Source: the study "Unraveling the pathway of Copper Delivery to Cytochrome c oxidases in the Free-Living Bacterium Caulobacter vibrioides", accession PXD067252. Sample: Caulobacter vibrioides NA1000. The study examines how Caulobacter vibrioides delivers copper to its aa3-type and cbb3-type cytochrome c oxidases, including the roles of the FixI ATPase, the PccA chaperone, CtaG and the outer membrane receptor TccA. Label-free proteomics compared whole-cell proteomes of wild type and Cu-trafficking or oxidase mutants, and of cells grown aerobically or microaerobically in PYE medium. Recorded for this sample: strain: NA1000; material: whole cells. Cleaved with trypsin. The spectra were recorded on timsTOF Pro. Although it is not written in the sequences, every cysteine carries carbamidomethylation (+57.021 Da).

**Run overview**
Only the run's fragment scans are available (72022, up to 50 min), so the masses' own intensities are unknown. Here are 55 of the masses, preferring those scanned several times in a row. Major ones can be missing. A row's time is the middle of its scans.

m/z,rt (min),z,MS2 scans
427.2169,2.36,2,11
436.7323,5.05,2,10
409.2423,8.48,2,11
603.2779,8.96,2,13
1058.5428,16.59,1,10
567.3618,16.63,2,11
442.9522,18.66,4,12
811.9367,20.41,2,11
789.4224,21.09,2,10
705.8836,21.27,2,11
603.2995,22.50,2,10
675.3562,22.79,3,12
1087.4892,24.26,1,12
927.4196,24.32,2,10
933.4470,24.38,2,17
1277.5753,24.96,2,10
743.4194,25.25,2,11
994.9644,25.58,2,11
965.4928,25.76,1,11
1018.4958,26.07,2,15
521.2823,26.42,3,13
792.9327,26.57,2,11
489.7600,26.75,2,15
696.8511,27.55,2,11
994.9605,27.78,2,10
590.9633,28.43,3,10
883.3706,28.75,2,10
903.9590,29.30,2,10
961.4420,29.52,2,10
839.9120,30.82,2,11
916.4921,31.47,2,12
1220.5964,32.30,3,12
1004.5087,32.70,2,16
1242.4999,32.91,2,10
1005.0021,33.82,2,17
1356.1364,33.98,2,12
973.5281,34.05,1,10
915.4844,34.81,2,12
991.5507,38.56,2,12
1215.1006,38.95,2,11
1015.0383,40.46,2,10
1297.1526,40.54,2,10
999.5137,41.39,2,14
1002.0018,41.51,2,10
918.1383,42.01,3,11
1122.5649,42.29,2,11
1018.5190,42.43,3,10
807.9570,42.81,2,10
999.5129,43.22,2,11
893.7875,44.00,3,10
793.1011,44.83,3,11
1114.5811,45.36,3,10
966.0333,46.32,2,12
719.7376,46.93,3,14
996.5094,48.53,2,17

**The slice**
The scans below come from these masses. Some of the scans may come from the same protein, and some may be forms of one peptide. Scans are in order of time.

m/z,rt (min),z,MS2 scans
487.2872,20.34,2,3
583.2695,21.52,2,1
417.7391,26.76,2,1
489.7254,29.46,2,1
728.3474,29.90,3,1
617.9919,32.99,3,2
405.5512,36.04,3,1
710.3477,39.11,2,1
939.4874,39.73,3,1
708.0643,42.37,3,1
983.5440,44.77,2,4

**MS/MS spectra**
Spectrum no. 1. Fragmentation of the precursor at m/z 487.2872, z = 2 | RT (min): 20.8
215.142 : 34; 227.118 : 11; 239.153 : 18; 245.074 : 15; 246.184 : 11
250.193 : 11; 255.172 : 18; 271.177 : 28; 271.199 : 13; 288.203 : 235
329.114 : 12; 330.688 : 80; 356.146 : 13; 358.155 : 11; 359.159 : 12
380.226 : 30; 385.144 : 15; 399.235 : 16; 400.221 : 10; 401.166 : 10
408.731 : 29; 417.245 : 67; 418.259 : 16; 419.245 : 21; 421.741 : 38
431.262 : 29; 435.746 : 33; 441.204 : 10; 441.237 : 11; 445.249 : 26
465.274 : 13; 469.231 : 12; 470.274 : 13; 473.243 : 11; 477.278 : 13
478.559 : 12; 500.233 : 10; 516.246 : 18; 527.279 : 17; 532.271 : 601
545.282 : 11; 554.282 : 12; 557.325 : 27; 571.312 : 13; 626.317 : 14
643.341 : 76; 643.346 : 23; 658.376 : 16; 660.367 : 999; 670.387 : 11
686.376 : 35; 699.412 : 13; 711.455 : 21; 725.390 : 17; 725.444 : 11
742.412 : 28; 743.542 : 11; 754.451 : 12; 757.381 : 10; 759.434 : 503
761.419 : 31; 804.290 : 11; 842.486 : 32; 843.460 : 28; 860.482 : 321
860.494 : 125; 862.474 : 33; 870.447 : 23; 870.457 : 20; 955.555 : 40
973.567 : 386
Peptide matches:
1) ITVKDEIR | 0.99
Marked peaks:
m/z 288.203: y2
m/z 417.245: y3
m/z 532.271: y4
m/z 660.367: y5
m/z 330.688: y5^2
m/z 759.434: y6
m/z 380.226: y6^2
m/z 860.482: y7
m/z 215.142: b2
m/z 557.325: b5
m/z 686.376: b6
m/z 271.177: y2-NH3
m/z 399.235: y3-H2O
m/z 400.221: y3-NH3
m/z 643.341: y5-NH3
m/z 742.412: y6-NH3
m/z 843.460: y7-NH3
m/z 421.741: y7-H2O^2
m/z 658.376: a6
m/z 973.567: prec
m/z 245.074: int. DE

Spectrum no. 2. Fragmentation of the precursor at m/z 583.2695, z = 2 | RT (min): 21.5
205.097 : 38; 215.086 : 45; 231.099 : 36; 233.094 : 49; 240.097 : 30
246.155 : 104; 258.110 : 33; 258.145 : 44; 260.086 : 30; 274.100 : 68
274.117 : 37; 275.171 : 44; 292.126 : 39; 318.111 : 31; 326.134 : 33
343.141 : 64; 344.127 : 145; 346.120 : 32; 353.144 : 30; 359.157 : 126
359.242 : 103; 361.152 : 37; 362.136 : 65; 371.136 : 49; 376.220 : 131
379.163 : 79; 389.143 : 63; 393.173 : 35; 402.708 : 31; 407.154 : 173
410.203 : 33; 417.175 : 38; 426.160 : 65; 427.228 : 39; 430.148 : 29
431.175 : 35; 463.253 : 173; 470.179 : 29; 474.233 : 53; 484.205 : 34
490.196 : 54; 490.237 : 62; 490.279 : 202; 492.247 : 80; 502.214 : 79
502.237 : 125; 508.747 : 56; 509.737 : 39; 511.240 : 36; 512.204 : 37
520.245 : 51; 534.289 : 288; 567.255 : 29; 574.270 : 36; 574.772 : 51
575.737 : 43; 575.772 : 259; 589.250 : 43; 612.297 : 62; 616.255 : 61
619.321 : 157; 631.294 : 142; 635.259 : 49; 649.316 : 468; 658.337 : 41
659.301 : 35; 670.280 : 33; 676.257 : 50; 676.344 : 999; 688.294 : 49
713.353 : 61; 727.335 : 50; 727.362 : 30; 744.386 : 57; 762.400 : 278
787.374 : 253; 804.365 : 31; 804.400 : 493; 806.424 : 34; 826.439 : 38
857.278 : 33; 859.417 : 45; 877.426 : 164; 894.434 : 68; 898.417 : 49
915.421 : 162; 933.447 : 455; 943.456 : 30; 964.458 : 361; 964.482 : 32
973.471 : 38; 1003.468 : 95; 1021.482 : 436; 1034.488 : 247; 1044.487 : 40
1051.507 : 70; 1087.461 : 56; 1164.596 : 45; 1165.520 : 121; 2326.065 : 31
Peptide matches:
1) MTEQGEMIAR | 0.99
Marked peaks:
m/z 246.155: y2
m/z 359.242: y3
m/z 490.279: y4
m/z 619.321: y5
m/z 676.344: y6
m/z 804.400: y7
m/z 402.708: y7^2
m/z 933.447: y8
m/z 1034.488: y9
m/z 233.094: b2
m/z 362.136: b3
m/z 490.196: b4
m/z 676.257: b6
m/z 658.337: y6-H2O
m/z 787.374: y7-NH3
m/z 915.421: y8-H2O
m/z 508.747: y9-H2O^2
m/z 215.086: b2-H2O
m/z 344.127: b3-H2O
m/z 205.097: a2
m/z 574.270: prec-H2O^2
m/z 318.111: int. GEM
m/z 359.157: int. TEQ
m/z 574.772: prec-H2O^2 iso1

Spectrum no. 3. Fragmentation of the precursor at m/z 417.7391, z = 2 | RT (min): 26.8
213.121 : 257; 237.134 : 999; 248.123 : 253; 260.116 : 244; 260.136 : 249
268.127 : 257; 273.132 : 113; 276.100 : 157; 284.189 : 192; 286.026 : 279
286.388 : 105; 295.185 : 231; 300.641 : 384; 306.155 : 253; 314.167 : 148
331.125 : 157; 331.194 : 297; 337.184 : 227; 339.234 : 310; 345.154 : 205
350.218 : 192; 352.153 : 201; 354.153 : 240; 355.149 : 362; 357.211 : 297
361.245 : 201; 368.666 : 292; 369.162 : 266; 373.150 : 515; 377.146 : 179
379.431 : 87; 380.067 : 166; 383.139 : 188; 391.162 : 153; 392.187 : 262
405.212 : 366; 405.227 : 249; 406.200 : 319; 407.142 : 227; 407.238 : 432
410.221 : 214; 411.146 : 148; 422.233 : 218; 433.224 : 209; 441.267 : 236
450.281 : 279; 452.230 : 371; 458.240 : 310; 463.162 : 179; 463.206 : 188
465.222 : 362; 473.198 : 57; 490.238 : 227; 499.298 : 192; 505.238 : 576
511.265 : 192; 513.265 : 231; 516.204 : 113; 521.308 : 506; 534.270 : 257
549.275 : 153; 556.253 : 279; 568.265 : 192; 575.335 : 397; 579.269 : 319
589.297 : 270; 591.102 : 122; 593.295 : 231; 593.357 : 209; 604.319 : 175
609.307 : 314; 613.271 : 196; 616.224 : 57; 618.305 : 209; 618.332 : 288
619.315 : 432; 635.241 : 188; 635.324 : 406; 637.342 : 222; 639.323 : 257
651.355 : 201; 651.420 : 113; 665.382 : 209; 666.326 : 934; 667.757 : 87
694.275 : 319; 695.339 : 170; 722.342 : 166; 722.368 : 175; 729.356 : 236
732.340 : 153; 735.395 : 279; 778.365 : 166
Peptide matches:
1) VVDVQFK | 0.75
2) something else | 0.25
Marked peaks:
m/z 422.233: y3
m/z 521.308: y4
m/z 735.395: y6
m/z 314.167: b3
m/z 405.212: y3-NH3
m/z 618.332: y5-H2O
m/z 619.315: y5-NH3

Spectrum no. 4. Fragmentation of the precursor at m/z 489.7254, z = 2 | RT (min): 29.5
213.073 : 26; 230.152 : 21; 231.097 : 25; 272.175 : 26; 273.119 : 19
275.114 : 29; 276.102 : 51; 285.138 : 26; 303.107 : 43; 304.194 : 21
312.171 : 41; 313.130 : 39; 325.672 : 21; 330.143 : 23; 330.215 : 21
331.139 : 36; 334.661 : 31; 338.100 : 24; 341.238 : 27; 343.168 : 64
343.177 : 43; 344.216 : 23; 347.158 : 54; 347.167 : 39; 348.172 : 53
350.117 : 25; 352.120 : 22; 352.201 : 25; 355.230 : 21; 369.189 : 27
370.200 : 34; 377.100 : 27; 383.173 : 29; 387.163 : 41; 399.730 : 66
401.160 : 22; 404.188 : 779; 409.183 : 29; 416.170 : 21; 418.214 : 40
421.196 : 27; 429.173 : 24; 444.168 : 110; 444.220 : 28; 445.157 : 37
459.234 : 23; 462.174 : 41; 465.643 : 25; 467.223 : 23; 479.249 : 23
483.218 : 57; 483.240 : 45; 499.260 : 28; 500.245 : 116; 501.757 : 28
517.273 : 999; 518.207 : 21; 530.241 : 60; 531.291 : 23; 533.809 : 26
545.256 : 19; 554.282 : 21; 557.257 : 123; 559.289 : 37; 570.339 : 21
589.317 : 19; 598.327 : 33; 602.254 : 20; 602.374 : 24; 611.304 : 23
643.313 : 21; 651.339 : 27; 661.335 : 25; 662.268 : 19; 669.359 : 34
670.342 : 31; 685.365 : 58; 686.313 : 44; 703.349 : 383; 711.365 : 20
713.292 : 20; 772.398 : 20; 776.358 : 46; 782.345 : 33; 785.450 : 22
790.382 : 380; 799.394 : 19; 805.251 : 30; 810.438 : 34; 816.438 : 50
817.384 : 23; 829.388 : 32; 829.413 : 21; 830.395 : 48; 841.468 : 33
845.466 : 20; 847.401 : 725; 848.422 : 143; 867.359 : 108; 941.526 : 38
Peptide matches:
1) MGSWLGGDR | 0.99
Marked peaks:
m/z 347.167: y3
m/z 404.188: y4
m/z 517.273: y5
m/z 703.349: y6
m/z 790.382: y7
m/z 847.401: y8
m/z 276.102: b3
m/z 462.174: b4
m/z 273.119: y2-NH3
m/z 330.143: y3-NH3
m/z 387.163: y4-NH3
m/z 499.260: y5-H2O
m/z 500.245: y5-NH3
m/z 686.313: y6-NH3
m/z 343.177: y6-H2O^2
m/z 829.388: y8-H2O
m/z 444.168: b4-H2O
m/z 557.257: b5-H2O
m/z 313.130: int. GSW-H2O
m/z 331.139: int. GSW
m/z 444.220: int. GSWL

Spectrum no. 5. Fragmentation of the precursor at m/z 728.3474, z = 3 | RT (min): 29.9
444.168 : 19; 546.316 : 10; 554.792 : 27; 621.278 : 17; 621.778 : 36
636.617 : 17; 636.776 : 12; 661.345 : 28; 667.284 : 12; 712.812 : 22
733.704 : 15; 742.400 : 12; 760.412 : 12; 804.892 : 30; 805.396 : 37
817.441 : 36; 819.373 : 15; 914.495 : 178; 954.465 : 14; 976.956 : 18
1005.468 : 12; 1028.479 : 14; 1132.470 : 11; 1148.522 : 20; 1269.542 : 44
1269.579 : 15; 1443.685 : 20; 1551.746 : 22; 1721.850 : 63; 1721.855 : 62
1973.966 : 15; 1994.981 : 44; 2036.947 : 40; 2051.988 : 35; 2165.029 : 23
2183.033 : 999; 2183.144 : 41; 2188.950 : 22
Relative to scan 4, this peptide measures about 1204.58 Da heavier. Moved by the same mass: that scan's y3 to 1551.746 (y15 here), y5 to 1721.855 (y17 here), y7 to 1994.981 (y19 here), y8 to 2051.988 (y20 here).
Peptide matches:
1) MGSWLGGDRDGHPGVN[Deamidated]GQTLK | 0.98
Marked peaks:
m/z 546.316: y5
m/z 661.345: y6
m/z 760.412: y7
m/z 817.441: y8
m/z 914.495: y9
m/z 554.792: y11^2
m/z 1551.746: y15
m/z 804.892: y16^2
m/z 1721.855: y17
m/z 954.465: y18^2
m/z 1994.981: y19
m/z 2051.988: y20
m/z 1132.470: b11
m/z 1269.542: b12
m/z 819.373: b16^2
m/z 2036.947: b20
m/z 742.400: y7-H2O
m/z 444.168: b4-H2O
m/z 2183.033: prec
m/z 805.396: y16^2 iso1

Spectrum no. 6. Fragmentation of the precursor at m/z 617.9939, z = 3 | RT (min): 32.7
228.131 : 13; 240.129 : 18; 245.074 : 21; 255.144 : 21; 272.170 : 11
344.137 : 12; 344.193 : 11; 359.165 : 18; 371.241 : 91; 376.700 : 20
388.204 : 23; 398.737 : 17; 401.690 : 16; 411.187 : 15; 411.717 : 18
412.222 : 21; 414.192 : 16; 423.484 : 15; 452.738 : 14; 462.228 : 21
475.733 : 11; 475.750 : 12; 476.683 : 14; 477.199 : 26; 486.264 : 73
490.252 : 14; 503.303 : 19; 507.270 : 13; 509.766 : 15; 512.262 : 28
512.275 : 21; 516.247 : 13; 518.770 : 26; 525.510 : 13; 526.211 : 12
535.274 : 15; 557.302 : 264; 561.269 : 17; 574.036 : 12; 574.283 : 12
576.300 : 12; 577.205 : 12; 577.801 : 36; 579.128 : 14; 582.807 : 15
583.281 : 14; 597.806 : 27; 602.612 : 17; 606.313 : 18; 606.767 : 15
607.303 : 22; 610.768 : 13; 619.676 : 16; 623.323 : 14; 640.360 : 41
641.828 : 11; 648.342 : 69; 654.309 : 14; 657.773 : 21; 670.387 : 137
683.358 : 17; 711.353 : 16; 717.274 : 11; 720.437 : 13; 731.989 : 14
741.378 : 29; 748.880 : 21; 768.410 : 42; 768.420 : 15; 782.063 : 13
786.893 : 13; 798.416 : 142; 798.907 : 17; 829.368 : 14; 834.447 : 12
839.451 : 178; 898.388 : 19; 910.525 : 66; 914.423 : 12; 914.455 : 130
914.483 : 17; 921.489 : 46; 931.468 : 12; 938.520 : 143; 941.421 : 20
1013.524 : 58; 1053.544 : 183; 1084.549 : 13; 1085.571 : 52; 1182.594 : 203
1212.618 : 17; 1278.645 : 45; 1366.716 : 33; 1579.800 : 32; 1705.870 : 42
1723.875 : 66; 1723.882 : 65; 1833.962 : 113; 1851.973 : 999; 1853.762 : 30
Peptide matches:
1) KQVFHQAVDELADVPR | 0.99
Marked peaks:
m/z 272.170: y2
m/z 371.241: y3
m/z 486.264: y4
m/z 557.302: y5
m/z 670.387: y6
m/z 914.455: y8
m/z 1013.524: y9
m/z 507.270: y9^2
m/z 1084.549: y10
m/z 1212.618: y11
m/z 748.880: y13^2
m/z 798.416: y14^2
m/z 1723.875: y15
m/z 503.303: b4
m/z 640.360: b5
m/z 768.420: b6
m/z 839.451: b7
m/z 938.520: b8
m/z 1053.544: b9
m/z 1182.594: b10
m/z 648.342: b11^2
m/z 1366.716: b12
m/z 741.378: b13^2
m/z 255.144: y2-NH3
m/z 597.806: y11-H2O^2
m/z 1705.870: y15-H2O
m/z 623.323: b5-NH3
m/z 411.717: b7-NH3^2
m/z 921.489: b8-NH3
m/z 518.770: b9-NH3^2
m/z 583.281: b10-NH3^2
m/z 1278.645: b11-NH3
m/z 910.525: a8
m/z 1851.973: prec
m/z 245.074: int. DE
m/z 512.262: int. QVFH

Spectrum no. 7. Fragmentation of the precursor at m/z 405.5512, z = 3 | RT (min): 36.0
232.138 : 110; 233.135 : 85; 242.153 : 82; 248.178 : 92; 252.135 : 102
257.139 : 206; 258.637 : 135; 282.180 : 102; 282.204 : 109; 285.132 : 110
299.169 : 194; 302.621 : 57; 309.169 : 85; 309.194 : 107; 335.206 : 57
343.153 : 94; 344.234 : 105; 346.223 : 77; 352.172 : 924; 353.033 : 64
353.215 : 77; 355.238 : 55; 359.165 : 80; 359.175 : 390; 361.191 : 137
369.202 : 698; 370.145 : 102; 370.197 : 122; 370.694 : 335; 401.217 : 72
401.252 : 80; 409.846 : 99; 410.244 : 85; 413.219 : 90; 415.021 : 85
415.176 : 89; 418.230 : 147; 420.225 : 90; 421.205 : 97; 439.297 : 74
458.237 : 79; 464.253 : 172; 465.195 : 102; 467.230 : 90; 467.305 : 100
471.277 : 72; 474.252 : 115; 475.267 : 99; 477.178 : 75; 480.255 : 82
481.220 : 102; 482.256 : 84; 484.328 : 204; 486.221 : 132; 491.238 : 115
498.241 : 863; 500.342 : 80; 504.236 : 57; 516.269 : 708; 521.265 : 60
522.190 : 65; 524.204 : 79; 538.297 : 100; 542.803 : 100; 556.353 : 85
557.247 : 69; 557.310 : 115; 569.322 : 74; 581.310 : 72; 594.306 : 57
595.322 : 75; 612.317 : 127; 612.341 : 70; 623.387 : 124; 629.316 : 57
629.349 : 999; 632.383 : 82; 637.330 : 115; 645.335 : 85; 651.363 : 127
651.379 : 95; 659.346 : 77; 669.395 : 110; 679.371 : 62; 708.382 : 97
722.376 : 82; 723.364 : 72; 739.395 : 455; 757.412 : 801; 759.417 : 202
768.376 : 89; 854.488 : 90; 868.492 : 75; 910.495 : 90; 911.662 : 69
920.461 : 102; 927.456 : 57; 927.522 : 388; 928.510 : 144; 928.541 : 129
Peptide matches:
1) MGVGLQLFHGR | 0.99
Marked peaks:
m/z 232.138: y2
m/z 369.202: y3
m/z 516.269: y4
m/z 258.637: y4^2
m/z 629.349: y5
m/z 757.412: y6
m/z 927.522: y8
m/z 464.253: y8^2
m/z 458.237: b5
m/z 352.172: y3-NH3
m/z 612.317: y5-NH3
m/z 370.694: y6-NH3^2
m/z 910.495: y8-NH3
m/z 299.169: int. GLQ

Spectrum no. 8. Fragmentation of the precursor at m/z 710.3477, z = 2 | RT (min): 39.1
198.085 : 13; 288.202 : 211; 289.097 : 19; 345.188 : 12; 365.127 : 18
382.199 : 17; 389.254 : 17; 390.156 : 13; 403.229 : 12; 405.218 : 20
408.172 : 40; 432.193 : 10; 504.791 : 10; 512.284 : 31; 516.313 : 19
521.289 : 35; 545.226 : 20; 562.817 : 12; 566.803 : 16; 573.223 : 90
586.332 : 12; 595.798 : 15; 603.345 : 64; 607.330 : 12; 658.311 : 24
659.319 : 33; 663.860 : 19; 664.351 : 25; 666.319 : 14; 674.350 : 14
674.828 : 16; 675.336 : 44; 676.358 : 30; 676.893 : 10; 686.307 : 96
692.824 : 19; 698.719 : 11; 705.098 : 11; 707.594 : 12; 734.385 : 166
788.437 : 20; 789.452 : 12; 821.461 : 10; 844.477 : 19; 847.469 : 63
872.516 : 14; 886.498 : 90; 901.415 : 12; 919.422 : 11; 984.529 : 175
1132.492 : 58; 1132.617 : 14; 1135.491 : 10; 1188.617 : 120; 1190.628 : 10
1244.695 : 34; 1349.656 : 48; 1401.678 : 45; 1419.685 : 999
Peptide matches:
1) ACGFHLMSLDLR | 0.99
Marked peaks:
m/z 288.202: y2
m/z 403.229: y3
m/z 516.313: y4
m/z 603.345: y5
m/z 734.385: y6
m/z 847.469: y7
m/z 984.529: y8
m/z 1188.617: y10
m/z 674.828: y11^2
m/z 289.097: b3
m/z 573.223: b5
m/z 686.307: b6
m/z 1132.492: b10
m/z 666.319: y11-NH3^2
m/z 545.226: a5
m/z 658.311: a6
m/z 1419.685: prec
m/z 365.127: int. CGF

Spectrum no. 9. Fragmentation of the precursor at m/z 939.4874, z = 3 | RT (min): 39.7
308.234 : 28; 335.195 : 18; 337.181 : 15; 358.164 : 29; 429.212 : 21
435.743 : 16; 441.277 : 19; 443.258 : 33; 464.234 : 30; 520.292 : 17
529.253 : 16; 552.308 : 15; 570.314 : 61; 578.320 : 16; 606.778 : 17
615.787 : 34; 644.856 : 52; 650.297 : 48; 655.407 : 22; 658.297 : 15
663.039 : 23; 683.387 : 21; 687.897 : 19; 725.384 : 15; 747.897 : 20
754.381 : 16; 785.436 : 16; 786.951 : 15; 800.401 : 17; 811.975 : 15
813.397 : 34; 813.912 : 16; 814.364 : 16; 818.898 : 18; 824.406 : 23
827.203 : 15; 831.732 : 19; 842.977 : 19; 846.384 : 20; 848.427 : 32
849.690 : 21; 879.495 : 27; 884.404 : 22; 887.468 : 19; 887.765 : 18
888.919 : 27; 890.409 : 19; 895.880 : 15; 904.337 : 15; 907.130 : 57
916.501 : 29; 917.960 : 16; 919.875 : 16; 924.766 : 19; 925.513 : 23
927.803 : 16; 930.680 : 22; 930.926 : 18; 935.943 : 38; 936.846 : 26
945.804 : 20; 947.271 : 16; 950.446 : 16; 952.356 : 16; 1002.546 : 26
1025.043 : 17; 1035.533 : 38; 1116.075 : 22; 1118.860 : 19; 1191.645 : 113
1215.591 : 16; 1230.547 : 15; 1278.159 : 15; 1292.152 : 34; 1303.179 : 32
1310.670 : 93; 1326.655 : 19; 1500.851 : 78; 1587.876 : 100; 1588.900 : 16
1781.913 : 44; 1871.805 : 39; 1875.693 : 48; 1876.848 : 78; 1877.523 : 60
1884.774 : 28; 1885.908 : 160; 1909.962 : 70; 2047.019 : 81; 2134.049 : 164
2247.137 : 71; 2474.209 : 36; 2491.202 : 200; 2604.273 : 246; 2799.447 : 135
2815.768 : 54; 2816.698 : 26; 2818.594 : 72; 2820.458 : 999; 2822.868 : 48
Peptide matches:
1) VLIDELSHQRPLVSPFTAYGEETSK | 0.99
Marked peaks:
m/z 335.195: y3
m/z 464.234: y4
m/z 650.297: y6
m/z 884.404: y8
m/z 813.397: y15^2
m/z 1781.913: y16
m/z 1909.962: y17
m/z 2047.019: y18
m/z 2134.049: y19
m/z 2247.137: y20
m/z 2491.202: y22
m/z 2604.273: y23
m/z 441.277: b4
m/z 570.314: b5
m/z 683.387: b6
m/z 1035.533: b9
m/z 1191.645: b10
m/z 644.856: b11^2
m/z 1500.851: b13
m/z 1587.876: b14
m/z 842.977: b15^2
m/z 916.501: b16^2
m/z 1002.546: b18^2
m/z 1292.152: b23^2
m/z 606.778: y11-NH3^2
m/z 2474.209: y22-NH3
m/z 308.234: b3-H2O
m/z 552.308: b5-H2O
m/z 785.436: b14-H2O^2
m/z 1326.655: b24-H2O^2

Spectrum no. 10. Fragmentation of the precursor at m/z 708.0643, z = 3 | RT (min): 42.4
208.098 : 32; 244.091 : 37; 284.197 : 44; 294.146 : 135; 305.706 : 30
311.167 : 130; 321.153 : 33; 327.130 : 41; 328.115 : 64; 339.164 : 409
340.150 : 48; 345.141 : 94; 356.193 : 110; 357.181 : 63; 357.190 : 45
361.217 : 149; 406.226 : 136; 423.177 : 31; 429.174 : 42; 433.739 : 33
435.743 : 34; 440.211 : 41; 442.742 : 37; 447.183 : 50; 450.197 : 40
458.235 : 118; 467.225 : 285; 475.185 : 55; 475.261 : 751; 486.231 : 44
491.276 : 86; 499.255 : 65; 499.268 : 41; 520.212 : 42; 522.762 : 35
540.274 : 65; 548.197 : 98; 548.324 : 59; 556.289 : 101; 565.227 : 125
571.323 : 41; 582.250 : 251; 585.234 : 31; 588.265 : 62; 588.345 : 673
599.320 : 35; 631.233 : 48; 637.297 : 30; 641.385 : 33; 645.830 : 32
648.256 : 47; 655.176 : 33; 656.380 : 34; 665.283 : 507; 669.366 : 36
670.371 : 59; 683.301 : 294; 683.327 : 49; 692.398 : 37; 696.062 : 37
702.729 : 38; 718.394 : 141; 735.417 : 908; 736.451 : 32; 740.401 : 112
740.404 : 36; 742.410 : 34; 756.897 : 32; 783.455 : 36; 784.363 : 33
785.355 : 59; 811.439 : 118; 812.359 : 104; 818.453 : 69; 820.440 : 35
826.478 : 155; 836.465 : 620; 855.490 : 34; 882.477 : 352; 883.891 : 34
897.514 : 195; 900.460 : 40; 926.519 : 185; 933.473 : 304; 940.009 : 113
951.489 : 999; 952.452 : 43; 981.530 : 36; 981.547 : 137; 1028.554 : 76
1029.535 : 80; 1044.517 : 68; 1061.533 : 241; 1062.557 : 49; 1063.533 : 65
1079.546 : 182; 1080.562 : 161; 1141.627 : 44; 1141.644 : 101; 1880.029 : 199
Peptide matches:
1) RNLDGLAAAVLMASERPIPK | 0.99
Marked peaks:
m/z 305.706: y5^2
m/z 826.478: y7
m/z 897.514: y8
m/z 1028.554: y9
m/z 1141.644: y10
m/z 571.323: y10^2
m/z 656.380: y12^2
m/z 926.519: y18^2
m/z 499.268: b4
m/z 556.289: b5
m/z 669.366: b6
m/z 740.404: b7
m/z 811.439: b8
m/z 406.226: b8^2
m/z 882.477: b9
m/z 981.547: b10
m/z 491.276: b10^2
m/z 756.897: b15^2
m/z 940.009: b18^2
m/z 361.217: y6-H2O^2

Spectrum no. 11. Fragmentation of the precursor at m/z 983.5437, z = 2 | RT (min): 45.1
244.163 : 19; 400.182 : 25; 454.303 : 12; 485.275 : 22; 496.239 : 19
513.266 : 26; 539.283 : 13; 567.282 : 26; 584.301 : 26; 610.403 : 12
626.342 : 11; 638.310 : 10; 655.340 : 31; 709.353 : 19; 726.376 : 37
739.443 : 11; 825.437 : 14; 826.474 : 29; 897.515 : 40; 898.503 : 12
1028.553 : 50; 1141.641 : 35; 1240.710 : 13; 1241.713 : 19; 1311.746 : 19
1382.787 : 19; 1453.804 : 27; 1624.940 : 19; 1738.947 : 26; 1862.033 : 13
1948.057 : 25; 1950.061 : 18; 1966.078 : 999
Compared with scan 10, the neutral mass is about 156.10 Da lighter. Shared peaks include scan 10's y7, y8, y9 and y10. Moved by the same mass: that scan's b5 to 400.182 (b4 here), b6 to 513.266 (b5 here), b7 to 584.301 (b6 here), b8 to 655.340 (b7 here), b9 to 726.376 (b8 here).
Peptide matches:
1) NLDGLAAAVLMASERPIPK | 0.99
Marked peaks:
m/z 244.163: y2
m/z 454.303: y4
m/z 610.403: y5
m/z 739.443: y6
m/z 826.474: y7
m/z 897.515: y8
m/z 1028.553: y9
m/z 1141.641: y10
m/z 1240.710: y11
m/z 1311.746: y12
m/z 1382.787: y13
m/z 1453.804: y14
m/z 1738.947: y17
m/z 400.182: b4
m/z 513.266: b5
m/z 584.301: b6
m/z 655.340: b7
m/z 726.376: b8
m/z 825.437: b9
m/z 496.239: b5-NH3
m/z 567.282: b6-NH3
m/z 638.310: b7-NH3
m/z 709.353: b8-NH3
m/z 1966.078: prec
m/z 1241.713: y11 iso1

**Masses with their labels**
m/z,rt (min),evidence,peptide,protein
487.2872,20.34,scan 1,ITVKDEIR,ppc
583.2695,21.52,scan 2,MTEQGEMIAR,ppc
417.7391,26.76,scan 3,VVDVQFK (uncertain),"Organic solvent resistance transport system Ttg2D protein (A0A0H3CD94), if the peptide is right"
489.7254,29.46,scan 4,MGSWLGGDR,ppc
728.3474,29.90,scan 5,MGSWLGGDRDGHPGVN[Deamidated]GQTLK,ppc
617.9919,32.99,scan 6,KQVFHQAVDELADVPR,Organic solvent resistance transport system Ttg2D protein (A0A0H3CD94)
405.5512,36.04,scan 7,MGVGLQLFHGR,ppc
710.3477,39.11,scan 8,ACGFHLMSLDLR,ppc
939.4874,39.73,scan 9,VLIDELSHQRPLVSPFTAYGEETSK,ppc
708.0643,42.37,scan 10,RNLDGLAAAVLMASERPIPK,ppc
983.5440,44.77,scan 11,NLDGLAAAVLMASERPIPK,ppc

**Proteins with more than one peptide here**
- Scans 1, 2, 4, 5, 7, 8, 9, 10 and 11: 9 peptides of Phosphoenolpyruvate carboxylase (ppc, Q9A871). These scans cover residues 208-215, 252-272, 403-414, 448-472, 603-613, 642-651 and 661-680 of its 909 residues.